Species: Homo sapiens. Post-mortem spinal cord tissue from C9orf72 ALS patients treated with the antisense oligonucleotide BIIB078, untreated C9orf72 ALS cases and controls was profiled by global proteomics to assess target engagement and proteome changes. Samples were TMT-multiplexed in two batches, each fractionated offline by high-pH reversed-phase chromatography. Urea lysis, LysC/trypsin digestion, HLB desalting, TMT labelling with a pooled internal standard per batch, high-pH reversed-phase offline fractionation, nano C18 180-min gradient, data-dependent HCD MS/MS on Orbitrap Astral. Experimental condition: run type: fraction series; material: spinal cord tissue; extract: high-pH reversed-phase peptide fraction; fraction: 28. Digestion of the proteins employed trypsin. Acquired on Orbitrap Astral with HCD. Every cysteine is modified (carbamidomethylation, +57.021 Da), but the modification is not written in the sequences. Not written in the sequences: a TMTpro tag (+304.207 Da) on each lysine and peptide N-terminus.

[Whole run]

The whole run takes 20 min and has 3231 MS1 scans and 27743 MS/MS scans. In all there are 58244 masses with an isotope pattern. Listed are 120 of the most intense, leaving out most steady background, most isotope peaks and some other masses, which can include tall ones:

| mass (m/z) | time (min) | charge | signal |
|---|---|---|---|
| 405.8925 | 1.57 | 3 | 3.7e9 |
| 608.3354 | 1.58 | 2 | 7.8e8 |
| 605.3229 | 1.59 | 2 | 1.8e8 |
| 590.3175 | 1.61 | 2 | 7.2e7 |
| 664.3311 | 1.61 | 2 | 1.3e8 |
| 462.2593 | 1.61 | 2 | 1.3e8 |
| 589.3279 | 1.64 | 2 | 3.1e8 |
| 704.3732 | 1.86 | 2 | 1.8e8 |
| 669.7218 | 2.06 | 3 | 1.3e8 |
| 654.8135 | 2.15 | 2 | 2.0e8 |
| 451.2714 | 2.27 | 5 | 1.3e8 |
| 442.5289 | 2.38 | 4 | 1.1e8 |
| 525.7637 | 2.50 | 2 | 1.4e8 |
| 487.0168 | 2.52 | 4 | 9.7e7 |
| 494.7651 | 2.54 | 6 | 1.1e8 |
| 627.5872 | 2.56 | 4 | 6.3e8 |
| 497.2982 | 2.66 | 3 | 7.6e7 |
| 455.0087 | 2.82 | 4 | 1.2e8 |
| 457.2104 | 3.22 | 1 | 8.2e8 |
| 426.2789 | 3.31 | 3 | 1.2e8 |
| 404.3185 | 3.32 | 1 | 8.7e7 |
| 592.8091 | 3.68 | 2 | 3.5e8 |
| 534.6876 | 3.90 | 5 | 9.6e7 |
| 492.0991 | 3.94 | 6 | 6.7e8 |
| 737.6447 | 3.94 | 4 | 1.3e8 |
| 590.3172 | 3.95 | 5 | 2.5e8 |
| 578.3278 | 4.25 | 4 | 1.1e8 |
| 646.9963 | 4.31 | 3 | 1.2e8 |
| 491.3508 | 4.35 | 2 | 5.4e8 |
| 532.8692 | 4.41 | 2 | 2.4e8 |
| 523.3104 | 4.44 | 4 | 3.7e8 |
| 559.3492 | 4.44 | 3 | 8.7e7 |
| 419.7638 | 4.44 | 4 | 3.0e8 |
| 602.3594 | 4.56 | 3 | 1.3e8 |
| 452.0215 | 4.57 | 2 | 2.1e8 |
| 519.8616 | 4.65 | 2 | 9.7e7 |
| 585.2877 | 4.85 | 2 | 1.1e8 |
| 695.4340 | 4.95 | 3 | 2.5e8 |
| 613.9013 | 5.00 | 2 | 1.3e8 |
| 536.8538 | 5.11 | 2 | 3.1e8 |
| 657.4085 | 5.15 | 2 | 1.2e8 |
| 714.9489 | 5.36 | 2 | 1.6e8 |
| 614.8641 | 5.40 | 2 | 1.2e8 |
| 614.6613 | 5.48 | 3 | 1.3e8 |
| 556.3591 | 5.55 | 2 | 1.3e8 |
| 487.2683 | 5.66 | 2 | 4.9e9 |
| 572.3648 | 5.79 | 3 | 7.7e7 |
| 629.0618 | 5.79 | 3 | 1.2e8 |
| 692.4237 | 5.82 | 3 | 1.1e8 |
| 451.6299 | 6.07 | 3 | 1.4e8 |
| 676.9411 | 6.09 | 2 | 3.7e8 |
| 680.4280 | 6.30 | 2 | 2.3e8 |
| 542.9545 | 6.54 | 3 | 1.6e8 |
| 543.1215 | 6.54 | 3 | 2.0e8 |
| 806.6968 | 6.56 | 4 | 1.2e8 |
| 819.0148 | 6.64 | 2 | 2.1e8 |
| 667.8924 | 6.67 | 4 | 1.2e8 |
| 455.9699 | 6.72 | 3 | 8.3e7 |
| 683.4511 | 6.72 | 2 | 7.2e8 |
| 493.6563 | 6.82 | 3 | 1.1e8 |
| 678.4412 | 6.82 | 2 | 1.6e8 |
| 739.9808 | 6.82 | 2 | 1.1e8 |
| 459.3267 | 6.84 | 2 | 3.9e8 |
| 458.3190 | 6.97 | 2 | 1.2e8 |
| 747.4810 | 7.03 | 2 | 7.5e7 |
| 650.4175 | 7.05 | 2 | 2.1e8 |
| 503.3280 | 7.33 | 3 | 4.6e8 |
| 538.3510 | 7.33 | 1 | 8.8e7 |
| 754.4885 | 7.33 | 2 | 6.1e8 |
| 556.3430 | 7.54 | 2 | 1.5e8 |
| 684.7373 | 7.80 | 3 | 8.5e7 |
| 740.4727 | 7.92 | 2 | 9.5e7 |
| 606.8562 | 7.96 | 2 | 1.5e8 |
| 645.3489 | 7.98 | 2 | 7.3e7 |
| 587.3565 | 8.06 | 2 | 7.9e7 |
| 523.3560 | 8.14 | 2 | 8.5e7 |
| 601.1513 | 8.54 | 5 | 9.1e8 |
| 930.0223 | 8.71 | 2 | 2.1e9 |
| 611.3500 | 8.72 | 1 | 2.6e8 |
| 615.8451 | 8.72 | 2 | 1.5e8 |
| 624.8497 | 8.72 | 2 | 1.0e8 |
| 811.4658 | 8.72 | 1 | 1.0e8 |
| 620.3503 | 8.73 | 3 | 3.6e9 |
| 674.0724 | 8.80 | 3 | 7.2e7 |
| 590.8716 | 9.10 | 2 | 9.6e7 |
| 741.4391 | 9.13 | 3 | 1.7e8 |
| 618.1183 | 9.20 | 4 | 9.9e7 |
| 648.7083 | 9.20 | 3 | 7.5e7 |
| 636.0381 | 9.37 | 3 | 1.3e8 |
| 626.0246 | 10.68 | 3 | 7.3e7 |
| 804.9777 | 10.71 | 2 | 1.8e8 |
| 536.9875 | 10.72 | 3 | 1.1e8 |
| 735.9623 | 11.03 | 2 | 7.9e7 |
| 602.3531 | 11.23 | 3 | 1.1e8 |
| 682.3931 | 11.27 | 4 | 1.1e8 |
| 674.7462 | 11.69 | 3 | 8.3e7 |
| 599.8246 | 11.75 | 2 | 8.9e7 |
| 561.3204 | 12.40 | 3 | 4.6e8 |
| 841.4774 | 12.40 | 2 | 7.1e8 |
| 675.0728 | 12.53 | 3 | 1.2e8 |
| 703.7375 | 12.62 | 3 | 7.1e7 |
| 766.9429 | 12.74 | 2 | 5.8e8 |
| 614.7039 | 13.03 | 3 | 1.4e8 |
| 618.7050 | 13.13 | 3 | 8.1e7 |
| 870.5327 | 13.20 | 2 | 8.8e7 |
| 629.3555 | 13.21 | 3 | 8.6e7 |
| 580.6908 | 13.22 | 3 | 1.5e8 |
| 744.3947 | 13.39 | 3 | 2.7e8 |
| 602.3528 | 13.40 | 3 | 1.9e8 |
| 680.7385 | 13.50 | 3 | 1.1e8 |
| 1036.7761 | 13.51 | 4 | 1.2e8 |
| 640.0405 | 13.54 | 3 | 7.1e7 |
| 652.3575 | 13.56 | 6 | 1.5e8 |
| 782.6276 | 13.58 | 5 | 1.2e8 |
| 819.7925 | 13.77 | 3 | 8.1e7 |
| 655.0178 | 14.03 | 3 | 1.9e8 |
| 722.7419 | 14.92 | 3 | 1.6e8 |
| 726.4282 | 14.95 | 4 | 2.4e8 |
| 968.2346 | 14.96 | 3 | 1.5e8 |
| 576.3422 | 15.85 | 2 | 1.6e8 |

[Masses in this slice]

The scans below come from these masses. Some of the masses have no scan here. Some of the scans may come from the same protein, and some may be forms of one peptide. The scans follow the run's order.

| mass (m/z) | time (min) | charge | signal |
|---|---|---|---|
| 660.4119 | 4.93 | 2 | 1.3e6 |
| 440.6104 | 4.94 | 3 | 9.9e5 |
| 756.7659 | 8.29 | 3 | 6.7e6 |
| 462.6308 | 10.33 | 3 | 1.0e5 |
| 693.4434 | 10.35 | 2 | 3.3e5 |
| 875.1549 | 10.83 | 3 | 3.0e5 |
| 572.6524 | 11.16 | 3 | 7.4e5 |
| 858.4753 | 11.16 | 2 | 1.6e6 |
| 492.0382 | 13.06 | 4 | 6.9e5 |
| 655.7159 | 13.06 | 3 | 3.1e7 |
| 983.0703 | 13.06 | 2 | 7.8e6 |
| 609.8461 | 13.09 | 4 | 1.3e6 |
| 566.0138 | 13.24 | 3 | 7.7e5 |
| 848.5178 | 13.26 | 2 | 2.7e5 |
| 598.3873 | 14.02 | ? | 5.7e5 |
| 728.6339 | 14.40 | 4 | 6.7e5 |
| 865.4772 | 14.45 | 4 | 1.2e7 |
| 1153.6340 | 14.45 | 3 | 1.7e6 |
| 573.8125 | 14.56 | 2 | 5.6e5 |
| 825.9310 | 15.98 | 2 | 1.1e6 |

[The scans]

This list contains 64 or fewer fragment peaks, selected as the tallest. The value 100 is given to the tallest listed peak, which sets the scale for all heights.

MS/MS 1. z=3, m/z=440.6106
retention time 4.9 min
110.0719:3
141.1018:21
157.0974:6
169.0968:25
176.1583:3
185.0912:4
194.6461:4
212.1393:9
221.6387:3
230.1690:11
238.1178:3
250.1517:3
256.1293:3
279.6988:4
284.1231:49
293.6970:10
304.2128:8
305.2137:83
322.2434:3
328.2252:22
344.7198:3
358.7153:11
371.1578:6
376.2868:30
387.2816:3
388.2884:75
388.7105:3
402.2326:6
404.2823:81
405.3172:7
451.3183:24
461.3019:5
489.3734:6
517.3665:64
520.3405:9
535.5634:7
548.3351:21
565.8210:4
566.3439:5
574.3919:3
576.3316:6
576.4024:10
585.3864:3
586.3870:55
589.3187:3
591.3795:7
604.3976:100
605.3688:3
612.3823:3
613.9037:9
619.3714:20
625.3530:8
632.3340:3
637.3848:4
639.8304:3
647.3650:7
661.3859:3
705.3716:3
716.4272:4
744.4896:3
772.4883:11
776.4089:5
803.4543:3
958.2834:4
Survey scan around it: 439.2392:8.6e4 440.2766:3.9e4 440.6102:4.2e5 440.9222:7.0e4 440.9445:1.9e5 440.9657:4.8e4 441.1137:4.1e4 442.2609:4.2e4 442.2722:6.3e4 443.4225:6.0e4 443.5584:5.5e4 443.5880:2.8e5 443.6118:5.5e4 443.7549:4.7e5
Peaks accounted for: 451.3183: y1, 548.3351: y2, 619.3714: y3, 716.4272: y4, 358.7153: y4^2, 803.4543: y5, 402.2326: y5^2, 404.2823: b1, 517.3665: b2, 604.3976: b3, 772.4883: b5, 586.3870: b3-H2O, 376.2868: a1, 489.3734: a2, 576.4024: a3, 744.4896: a5, 141.1018: internal PA-CO, 157.0974: internal SP-CO, 169.0968: internal PA, 185.0912: internal SP, 238.1178: internal SPA-H2O, 256.1293: internal SPA, 305.2137: tag ion
Proposed peptide: VLSPAD(-h2o)K
Confidence: very likely, 90%
From: Hemoglobin subunit alpha (HBA1, P69905) (or a close relative)

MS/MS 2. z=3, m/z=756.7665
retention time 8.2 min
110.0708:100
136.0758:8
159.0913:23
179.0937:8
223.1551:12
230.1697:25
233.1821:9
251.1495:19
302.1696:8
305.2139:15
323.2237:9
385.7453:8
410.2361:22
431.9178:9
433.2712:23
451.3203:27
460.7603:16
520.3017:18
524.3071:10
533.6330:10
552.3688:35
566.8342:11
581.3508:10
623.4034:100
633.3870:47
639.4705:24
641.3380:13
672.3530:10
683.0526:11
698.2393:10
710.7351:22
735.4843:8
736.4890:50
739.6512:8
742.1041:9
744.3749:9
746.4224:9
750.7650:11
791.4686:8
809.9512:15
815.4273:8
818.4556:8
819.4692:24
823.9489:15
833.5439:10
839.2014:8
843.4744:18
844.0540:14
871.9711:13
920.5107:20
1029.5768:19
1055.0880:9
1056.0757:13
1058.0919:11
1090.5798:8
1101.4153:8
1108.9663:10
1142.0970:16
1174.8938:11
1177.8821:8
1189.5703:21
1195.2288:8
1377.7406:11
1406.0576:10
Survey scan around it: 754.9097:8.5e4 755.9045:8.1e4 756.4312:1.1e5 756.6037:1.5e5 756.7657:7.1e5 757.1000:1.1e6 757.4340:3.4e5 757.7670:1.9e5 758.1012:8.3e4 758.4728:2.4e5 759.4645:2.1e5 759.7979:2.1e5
Peaks accounted for: 451.3203: y1, 552.3688: y2, 623.4034: y3, 736.4890: y4, 524.3071: y7^2, 818.4556: y12^2, 433.2712: b1, 520.3017: b2, 633.3870: b3, 819.4692: b4, 920.5107: b5, 809.9512: y12-NH3^2, 1090.5798: b7-H2O, 1377.7406: b10-H2O, 791.4686: a4, 750.7650: prec-H2O^3, 223.1551: internal HL-CO, 251.1495: internal HL, 302.1696: internal STI, 110.0708: imm H, 159.0913: imm W, 305.2139: tag ion
Proposed peptide: QSIWTSTISSHLATK
Confidence: near certain, 99%
From: Dihydropteridine reductase (QDPR, P09417)

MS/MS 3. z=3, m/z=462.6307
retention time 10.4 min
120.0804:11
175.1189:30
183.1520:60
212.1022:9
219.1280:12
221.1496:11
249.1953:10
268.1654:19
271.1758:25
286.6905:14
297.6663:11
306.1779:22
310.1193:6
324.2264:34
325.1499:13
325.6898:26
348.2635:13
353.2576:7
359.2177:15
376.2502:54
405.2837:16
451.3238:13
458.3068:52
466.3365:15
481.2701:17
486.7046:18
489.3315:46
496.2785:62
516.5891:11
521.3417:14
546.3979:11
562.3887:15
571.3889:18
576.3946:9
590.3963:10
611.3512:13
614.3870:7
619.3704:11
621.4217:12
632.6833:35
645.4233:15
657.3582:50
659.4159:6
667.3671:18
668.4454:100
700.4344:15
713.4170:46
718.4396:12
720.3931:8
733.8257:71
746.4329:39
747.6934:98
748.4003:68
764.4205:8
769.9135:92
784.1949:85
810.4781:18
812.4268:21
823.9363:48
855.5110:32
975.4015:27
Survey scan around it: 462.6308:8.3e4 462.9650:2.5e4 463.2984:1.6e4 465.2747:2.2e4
Peaks accounted for: 175.1189: y1, 458.3068: y4, 571.3889: y5, 668.4454: y6, 376.2502: b1, 489.3315: b2, 718.4396: b4, 271.1758: y2-NH3, 700.4344: b4-H2O, 562.3887: a3, 268.1654: internal PLG
Proposed peptide: ALTQPLGLLR
Confidence: near certain, 99%
From: Myeloid-associated differentiation marker (MYADM, Q96S97)

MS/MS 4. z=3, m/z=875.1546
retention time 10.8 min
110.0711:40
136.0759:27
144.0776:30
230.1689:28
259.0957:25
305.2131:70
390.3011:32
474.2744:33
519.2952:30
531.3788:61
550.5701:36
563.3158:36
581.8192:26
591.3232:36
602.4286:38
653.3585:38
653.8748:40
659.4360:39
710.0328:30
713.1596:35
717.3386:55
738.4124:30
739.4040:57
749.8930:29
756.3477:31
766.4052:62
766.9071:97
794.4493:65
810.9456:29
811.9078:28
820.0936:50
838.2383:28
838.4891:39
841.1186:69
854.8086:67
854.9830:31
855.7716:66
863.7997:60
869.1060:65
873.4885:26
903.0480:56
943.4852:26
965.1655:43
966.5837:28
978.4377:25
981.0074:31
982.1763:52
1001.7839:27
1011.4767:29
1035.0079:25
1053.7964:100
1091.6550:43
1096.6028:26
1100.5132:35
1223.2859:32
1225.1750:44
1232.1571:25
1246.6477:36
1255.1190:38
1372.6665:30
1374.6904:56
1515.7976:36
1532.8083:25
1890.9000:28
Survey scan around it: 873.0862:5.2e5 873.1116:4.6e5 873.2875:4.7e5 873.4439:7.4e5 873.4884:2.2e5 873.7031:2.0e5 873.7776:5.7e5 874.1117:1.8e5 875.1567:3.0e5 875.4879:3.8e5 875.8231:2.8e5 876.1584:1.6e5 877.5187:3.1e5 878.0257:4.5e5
Peaks accounted for: 1532.8083: y10, 766.9071: y10^2, 531.3788: b2, 659.4360: b4, 1515.7976: y10-NH3, 390.3011: a1, 305.2131: tag ion
Proposed peptide: ILAGLGFDPEMQNRPTQK
Confidence: very likely, 90%
From: ATP-binding cassette sub-family F member 1 (ABCF1, Q8NE71)

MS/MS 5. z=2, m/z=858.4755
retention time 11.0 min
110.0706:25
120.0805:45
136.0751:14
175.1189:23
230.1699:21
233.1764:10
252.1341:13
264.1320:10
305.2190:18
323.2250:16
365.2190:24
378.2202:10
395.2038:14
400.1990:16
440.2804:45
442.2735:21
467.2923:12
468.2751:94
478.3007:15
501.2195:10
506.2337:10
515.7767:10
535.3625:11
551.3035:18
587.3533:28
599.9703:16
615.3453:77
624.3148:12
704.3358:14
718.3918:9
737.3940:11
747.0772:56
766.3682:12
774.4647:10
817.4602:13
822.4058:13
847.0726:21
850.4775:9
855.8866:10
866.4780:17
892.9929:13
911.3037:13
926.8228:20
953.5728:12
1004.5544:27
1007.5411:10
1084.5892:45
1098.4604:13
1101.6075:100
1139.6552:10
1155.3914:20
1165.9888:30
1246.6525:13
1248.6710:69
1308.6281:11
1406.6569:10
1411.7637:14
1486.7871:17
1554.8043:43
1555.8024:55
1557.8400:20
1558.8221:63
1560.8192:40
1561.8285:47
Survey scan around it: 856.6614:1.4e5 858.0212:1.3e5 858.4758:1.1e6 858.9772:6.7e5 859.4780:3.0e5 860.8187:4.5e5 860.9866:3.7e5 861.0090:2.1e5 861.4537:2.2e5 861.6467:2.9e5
Peaks accounted for: 175.1189: y1, 395.2038: y3, 624.3148: y5, 737.3940: y6, 850.4775: y7, 1004.5544: y9, 1101.6075: y10, 551.3035: y10^2, 1248.6710: y11, 468.2751: b1, 615.3453: b2, 866.4780: b5, 506.2337: y4-NH3, 1084.5892: y10-NH3, 440.2804: a1, 587.3533: a2, 252.1341: internal PPG, 365.2190: internal PPGI, 478.3007: internal PPGIL, 120.0805: imm F, 136.0751: imm Y
Proposed peptide: YFPPGILTQYGR
Confidence: near certain, 99%
From: Amine oxidase [flavin-containing] B (MAOB, P27338)

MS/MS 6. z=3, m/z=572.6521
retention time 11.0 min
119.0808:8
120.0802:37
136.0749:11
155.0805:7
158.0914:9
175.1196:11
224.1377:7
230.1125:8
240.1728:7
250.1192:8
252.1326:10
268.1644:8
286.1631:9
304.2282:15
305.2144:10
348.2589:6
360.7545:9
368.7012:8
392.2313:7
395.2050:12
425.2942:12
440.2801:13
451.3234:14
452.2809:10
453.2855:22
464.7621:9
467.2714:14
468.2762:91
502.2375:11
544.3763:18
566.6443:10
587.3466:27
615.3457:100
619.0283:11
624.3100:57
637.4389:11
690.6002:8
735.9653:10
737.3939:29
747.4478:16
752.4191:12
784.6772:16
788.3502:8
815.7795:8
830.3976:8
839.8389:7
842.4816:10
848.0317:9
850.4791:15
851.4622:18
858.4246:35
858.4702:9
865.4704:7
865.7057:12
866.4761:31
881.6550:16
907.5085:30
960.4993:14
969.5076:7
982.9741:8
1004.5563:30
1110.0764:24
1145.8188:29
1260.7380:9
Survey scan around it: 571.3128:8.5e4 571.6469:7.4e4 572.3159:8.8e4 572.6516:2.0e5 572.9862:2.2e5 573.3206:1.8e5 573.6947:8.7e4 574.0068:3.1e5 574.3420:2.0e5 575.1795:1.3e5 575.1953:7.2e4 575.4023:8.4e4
The same neutral mass as scan 5, in a different charge state and at about the same time. Recurring here: that scan's b2, b5, y1, y3, y5, y6, y7 and y9.
Peaks accounted for: 175.1196: y1, 395.2050: y3, 624.3100: y5, 737.3939: y6, 850.4791: y7, 907.5085: y8, 1004.5563: y9, 468.2762: b1, 615.3457: b2, 866.4761: b5, 158.0914: y1-NH3, 440.2801: a1, 587.3466: a2, 566.6443: prec-H2O^3, 155.0805: internal PG, 230.1125: internal TQ, 252.1326: internal PPG, 268.1644: internal PGI, 120.0802: imm F, 136.0749: imm Y, 305.2144: tag ion
Proposed peptide: YFPPGILTQYGR
Confidence: near certain, 99%
From: Amine oxidase [flavin-containing] B (MAOB, P27338)

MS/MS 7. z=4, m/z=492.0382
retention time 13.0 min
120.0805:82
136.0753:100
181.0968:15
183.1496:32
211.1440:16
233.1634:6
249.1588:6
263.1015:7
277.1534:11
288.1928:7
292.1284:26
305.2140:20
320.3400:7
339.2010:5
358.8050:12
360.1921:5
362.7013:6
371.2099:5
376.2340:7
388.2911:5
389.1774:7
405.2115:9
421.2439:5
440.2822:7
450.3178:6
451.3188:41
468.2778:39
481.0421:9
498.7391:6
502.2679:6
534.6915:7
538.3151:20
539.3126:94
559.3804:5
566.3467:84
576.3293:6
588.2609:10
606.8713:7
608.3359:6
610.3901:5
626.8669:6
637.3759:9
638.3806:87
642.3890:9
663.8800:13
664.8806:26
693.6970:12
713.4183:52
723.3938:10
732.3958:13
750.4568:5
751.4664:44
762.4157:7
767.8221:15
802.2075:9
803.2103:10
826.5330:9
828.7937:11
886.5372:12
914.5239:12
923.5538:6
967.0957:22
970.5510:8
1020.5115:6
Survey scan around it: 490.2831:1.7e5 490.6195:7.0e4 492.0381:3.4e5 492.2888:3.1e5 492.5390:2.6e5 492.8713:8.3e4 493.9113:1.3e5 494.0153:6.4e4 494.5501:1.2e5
Peaks accounted for: 451.3188: y1, 566.3467: y2, 713.4183: y3, 923.5538: y5, 468.2778: b1, 539.3126: b2, 638.3806: b3, 751.4664: b4, 914.5239: b5, 440.2822: a1, 610.3901: a3, 886.5372: a5, 183.1496: internal PL-CO, 211.1440: internal PL, 249.1588: internal LY-CO, 263.1015: internal FD, 277.1534: internal LY, 292.1284: internal YQ, 339.2010: internal QPL, 405.2115: internal LYQ, 502.2679: internal LYQP, 120.0805: imm F, 136.0753: imm Y, 305.2140: tag ion
Proposed peptide: YAVLYQPLFDK
Confidence: near certain, 99%
From: Nucleosome assembly protein 1-like 1 (NAP1L1, P55209)

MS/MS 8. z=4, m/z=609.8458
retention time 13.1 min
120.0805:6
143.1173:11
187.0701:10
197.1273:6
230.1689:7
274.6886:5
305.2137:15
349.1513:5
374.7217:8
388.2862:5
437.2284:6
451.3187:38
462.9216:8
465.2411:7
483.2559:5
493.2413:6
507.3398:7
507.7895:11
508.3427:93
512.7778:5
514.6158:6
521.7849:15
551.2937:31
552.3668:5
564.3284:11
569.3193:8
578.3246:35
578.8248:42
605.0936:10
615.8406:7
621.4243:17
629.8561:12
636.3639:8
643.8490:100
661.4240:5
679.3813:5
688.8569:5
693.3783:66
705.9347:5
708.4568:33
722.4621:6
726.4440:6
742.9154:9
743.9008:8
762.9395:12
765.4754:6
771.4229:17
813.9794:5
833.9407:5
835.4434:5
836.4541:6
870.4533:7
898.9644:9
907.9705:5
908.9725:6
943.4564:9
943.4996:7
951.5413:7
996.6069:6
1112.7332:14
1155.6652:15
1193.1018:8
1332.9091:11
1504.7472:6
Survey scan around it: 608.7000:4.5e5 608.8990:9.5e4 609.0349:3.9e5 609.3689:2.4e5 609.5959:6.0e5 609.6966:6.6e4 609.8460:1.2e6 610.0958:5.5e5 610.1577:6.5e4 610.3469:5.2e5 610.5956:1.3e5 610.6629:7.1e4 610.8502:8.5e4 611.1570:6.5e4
Peaks accounted for: 451.3187: y1, 508.3427: y2, 621.4243: y3, 765.4754: y5, 951.5413: y7, 521.7849: b6^2, 1155.6652: b7, 578.3246: b7^2, 643.8490: b8^2, 693.3783: b9^2, 742.9154: b10^2, 771.4229: b11^2, 907.9705: b14^2, 661.4240: y4-NH3, 512.7778: b6-H2O^2, 569.3193: b7-H2O^2, 870.4533: b13-H2O^2, 898.9644: b14-H2O^2, 605.0936: prec-H2O^4, 187.0701: internal GE, 120.0805: imm F, 305.2137: tag ion, 578.8248: b7^2 iso1
Proposed peptide: RGFEFTLMVVGESGLGK as its M+1 isotope
Confidence: near certain, 98%
From: Septin-7 (SEPTIN7, Q16181)

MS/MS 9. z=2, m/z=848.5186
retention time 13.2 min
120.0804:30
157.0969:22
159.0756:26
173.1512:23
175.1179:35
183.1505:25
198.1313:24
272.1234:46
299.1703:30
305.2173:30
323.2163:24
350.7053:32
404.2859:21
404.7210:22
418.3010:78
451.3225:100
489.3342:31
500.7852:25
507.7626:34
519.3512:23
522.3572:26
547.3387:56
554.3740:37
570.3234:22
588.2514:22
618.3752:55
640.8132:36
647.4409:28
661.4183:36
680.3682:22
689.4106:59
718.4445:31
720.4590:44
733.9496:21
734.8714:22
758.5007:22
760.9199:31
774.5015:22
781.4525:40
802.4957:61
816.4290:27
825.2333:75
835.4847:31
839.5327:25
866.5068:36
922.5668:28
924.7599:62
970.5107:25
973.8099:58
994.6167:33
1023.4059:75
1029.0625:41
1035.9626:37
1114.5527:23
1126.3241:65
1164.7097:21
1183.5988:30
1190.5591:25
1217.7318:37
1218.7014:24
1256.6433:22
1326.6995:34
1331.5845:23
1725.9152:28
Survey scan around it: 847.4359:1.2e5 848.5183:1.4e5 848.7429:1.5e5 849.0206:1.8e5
Peaks accounted for: 451.3225: y1, 781.4525: y4, 418.3010: b1, 547.3387: b2, 618.3752: b3, 689.4106: b4, 802.4957: b5, 519.3512: a2, 661.4183: a4, 774.5015: a5, 272.1234: internal EAA
Proposed peptide: LEAAILSGWK
Confidence: near certain, 99%
From: F-box only protein 4 (FBXO4, Q9UKT5)

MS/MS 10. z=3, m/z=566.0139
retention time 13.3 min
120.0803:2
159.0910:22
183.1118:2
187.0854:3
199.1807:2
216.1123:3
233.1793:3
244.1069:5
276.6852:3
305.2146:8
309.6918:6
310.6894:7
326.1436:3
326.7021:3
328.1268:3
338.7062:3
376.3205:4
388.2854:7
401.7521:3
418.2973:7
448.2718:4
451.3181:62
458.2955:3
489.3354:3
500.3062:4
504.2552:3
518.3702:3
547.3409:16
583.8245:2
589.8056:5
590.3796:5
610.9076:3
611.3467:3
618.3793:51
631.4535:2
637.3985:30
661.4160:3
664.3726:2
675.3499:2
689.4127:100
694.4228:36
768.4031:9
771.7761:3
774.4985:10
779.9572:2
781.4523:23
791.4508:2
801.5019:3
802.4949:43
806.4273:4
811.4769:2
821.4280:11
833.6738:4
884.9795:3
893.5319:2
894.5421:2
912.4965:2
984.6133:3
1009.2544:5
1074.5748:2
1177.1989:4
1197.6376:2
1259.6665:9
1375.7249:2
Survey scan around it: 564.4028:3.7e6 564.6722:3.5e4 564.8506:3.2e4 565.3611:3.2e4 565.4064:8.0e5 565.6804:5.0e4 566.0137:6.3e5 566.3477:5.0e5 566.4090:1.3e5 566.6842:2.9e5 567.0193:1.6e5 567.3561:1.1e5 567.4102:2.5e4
Same neutral mass as scan 9, at another charge and at about the same time. Recurring here: scan 9's b1, b2, b3, b4, b5, y1 and y4.
Peaks accounted for: 451.3181: y1, 637.3985: y2, 694.4228: y3, 781.4523: y4, 894.5421: y5, 418.2973: b1, 547.3409: b2, 618.3793: b3, 689.4127: b4, 802.4949: b5, 310.6894: y2-NH3^2, 984.6133: b7-H2O, 590.3796: a3, 661.4160: a4, 774.4985: a5, 216.1123: internal GW-CO, 244.1069: internal GW, 159.0910: imm W, 305.2146: tag ion
Proposed peptide: LEAAILSGWK
Confidence: near certain, 99%
From: F-box only protein 4 (FBXO4, Q9UKT5)

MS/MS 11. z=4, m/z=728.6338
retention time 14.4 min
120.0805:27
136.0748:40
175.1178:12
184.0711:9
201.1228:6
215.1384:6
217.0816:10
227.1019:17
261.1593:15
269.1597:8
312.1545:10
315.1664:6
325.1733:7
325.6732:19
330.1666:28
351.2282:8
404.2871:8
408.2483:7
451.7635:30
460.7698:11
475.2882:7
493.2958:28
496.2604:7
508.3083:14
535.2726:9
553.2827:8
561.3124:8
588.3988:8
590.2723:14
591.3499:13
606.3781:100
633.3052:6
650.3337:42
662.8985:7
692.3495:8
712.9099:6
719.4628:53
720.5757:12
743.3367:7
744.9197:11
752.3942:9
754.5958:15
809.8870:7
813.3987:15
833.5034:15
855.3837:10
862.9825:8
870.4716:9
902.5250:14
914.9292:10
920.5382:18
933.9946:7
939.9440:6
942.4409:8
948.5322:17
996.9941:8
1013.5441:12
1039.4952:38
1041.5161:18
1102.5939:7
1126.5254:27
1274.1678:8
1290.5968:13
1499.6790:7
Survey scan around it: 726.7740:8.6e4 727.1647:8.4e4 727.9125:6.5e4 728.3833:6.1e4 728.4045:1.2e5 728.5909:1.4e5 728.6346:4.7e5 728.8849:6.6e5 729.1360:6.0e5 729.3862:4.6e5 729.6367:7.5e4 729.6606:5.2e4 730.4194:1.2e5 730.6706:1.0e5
Peaks accounted for: 175.1178: y1, 496.2604: y4, 553.2827: y5, 650.3337: y6, 325.6732: y6^2, 813.3987: y7, 942.4409: y8, 1039.4952: y9, 1126.5254: y10, 809.8870: y14^2, 939.9440: y16^2, 493.2958: b2, 606.3781: b3, 719.4628: b4, 833.5034: b5, 920.5382: b6, 535.2726: y5-H2O, 633.3052: y6-NH3, 1499.6790: y13-H2O, 475.2882: b2-H2O, 902.5250: b6-H2O, 201.1228: internal SL, 215.1384: internal TL, 217.0816: internal TD, 227.1019: internal PE, 261.1593: internal LF, 312.1545: internal LTD-H2O, 315.1664: internal INS, 330.1666: internal LTD, 120.0805: imm F, 136.0748: imm Y
Proposed peptide: STLINSLFLTDLYSPEYPGPSHR
Confidence: near certain, 99%
From: Septin-7 (SEPTIN7, Q16181)

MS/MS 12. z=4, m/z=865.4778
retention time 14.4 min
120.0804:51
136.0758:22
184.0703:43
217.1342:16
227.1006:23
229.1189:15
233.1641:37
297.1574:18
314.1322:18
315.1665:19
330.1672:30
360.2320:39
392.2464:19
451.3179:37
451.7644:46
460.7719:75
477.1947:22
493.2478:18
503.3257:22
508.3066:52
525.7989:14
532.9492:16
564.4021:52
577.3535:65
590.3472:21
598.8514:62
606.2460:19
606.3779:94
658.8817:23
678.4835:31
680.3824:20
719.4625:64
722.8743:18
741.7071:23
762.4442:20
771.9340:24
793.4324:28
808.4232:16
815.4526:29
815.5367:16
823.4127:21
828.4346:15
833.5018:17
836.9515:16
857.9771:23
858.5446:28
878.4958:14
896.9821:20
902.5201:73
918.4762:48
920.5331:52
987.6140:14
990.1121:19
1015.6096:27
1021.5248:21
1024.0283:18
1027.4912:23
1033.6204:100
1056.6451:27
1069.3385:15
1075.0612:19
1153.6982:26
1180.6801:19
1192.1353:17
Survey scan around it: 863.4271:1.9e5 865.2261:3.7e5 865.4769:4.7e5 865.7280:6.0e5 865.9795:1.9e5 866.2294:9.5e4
Peaks accounted for: 451.3179: y1, 564.4021: y2, 392.2464: b1, 606.3779: b3, 719.4625: b4, 833.5018: b5, 920.5331: b6, 1033.6204: b7, 1180.6801: b8, 902.5201: b6-H2O, 1015.6096: b7-H2O, 297.1574: internal INS-H2O, 314.1322: internal SPE, 315.1665: internal INS, 330.1672: internal LTD, 477.1947: internal YSPE, 120.0804: imm F, 136.0758: imm Y
Proposed peptide: STLINSLFLTDLYSPEYPGPSHRIK as its M+2 isotope
Confidence: very likely, 90%
From: Septin-7 (SEPTIN7, Q16181)

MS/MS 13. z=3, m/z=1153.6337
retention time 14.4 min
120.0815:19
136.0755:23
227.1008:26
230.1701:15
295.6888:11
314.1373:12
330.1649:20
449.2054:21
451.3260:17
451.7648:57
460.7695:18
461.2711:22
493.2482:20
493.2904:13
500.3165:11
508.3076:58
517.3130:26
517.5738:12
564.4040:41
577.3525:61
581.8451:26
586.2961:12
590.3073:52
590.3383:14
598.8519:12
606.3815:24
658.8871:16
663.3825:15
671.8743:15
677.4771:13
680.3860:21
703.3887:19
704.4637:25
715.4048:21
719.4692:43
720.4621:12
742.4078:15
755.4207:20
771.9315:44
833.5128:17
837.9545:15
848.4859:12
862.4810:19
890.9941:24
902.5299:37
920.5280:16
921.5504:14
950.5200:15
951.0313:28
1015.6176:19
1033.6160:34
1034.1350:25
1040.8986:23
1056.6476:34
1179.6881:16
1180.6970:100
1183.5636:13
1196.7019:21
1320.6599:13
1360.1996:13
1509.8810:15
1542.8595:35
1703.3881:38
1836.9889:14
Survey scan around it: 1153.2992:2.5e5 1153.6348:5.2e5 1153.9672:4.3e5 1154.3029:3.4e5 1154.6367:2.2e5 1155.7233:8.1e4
Peaks accounted for: 451.3260: y1, 564.4040: y2, 493.2904: b2, 606.3815: b3, 719.4692: b4, 833.5128: b5, 920.5280: b6, 1033.6160: b7, 1180.6970: b8, 1509.8810: b11, 902.5299: b6-H2O, 1015.6176: b7-H2O, 1360.1996: b22-H2O^2, 314.1373: internal SPE, 330.1649: internal LTD, 120.0815: imm F, 136.0755: imm Y
Proposed peptide: STLINSLFLTDLYSPEYPGPSHRIK as its M+2 isotope
Confidence: very likely, 90%
From: Septin-7 (SEPTIN7, Q16181)

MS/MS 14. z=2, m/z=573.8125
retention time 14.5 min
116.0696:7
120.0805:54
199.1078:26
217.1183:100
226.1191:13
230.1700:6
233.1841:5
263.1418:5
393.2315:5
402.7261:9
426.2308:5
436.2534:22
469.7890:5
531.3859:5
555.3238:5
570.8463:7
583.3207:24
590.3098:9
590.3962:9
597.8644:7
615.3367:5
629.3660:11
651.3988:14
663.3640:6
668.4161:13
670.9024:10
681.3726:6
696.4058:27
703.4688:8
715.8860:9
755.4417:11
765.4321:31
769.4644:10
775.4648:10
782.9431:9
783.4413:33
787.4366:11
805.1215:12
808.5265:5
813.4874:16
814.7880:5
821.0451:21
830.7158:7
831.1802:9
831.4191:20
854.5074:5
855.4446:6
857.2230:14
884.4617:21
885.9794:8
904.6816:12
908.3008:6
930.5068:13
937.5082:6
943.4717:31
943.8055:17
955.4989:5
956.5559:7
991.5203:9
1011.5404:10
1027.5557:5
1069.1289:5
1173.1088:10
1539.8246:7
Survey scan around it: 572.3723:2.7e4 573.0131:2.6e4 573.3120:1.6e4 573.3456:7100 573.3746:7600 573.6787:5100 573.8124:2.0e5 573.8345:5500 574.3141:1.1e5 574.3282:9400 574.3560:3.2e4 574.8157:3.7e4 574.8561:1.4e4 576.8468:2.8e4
Peaks accounted for: 217.1183: y2, 436.2534: b1, 583.3207: b2, 696.4058: b3, 783.4413: b4, 930.5068: b5, 1027.5557: b6, 199.1078: y2-H2O, 765.4321: b4-H2O, 555.3238: a2, 668.4161: a3, 755.4417: a4, 120.0805: imm F
Proposed peptide: MFLSFPT
Confidence: near certain, 98%
From: Hemoglobin subunit alpha (HBA1, P69905) (or a close relative)

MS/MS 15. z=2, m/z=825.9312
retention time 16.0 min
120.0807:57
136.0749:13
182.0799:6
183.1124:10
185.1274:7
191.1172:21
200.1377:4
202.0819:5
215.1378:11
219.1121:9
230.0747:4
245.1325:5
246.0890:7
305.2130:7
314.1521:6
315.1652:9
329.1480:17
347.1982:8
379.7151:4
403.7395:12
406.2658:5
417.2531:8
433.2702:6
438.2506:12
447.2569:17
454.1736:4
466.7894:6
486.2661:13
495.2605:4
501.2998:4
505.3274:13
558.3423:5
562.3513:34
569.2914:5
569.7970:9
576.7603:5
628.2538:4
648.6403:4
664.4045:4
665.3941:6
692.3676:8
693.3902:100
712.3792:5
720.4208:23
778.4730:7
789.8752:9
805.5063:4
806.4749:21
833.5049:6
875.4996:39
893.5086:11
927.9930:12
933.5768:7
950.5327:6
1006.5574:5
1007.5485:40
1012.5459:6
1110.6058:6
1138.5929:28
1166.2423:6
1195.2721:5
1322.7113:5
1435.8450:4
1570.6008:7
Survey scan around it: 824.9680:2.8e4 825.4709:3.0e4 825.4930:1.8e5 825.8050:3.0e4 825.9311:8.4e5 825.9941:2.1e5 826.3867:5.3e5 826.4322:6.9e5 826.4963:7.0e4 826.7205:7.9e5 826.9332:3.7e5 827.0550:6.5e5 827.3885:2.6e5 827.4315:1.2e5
Peaks accounted for: 182.0799: y1, 329.1480: y2, 406.2658: b1, 505.3274: b2, 562.3513: b3, 693.3902: b4, 806.4749: b5, 893.5086: b6, 1007.5485: b7, 1138.5929: b8, 1322.7113: b10, 495.2605: y4-H2O, 875.4996: b6-H2O, 665.3941: a4, 185.1274: internal IA, 191.1172: internal AF-CO, 202.0819: internal SN, 219.1121: internal AF, 245.1325: internal ML, 246.0890: internal NM, 315.1652: internal LSN, 120.0807: imm F, 136.0749: imm Y, 305.2130: tag ion
Proposed peptide: TVGMLSNMIAFY
Confidence: near certain, 99%
From: V-type proton ATPase catalytic subunit A (ATP6V1A, P38606)

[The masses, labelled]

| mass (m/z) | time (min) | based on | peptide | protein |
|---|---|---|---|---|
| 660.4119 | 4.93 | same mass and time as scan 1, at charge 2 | VLSPAD(-h2o)K | HBA1 (or a close relative) |
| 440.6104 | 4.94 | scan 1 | VLSPAD(-h2o)K | HBA1 (or a close relative) |
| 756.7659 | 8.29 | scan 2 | QSIWTSTISSHLATK | QDPR |
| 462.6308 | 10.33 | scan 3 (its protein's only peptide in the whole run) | ALTQPLGLLR | MYADM (rests on one peptide) |
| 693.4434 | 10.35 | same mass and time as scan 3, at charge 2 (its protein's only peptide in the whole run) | ALTQPLGLLR | MYADM (rests on one peptide) |
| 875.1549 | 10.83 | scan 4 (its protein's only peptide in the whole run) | ILAGLGFDPEMQNRPTQK | ABCF1 (rests on one peptide) |
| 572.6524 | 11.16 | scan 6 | YFPPGILTQYGR | MAOB |
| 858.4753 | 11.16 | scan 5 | YFPPGILTQYGR | MAOB |
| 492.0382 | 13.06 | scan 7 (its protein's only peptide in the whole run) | YAVLYQPLFDK | NAP1L1 (rests on one peptide) |
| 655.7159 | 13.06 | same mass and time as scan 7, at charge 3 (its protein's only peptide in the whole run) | YAVLYQPLFDK | NAP1L1 (rests on one peptide) |
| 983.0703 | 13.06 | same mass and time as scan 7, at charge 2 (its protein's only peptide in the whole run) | YAVLYQPLFDK | NAP1L1 (rests on one peptide) |
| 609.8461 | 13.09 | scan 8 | RGFEFTLMVVGESGLGK as its M+1 isotope | SEPTIN7 |
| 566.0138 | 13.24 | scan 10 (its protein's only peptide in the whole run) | LEAAILSGWK | FBXO4 (rests on one peptide) |
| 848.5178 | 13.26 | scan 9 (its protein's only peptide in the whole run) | LEAAILSGWK | FBXO4 (rests on one peptide) |
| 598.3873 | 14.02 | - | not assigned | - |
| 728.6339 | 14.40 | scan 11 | STLINSLFLTDLYSPEYPGPSHR | SEPTIN7 |
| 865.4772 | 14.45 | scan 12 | STLINSLFLTDLYSPEYPGPSHRIK as its M+2 isotope | SEPTIN7 |
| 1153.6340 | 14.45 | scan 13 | STLINSLFLTDLYSPEYPGPSHRIK as its M+2 isotope | SEPTIN7 |
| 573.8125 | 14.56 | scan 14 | MFLSFPT | HBA1 (or a close relative) |
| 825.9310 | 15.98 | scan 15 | TVGMLSNMIAFY | ATP6V1A |

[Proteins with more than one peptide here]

- Scans 1 and 14: 2 peptides of Hemoglobin subunit alpha (HBA1, P69905). These scans cover residues 2-8 and 33-39 of its 142 residues.
- Scans 8, 11, 12 and 13: 3 peptides of Septin-7 (SEPTIN7, Q16181). These scans cover residues 47-88 of its 437 residues.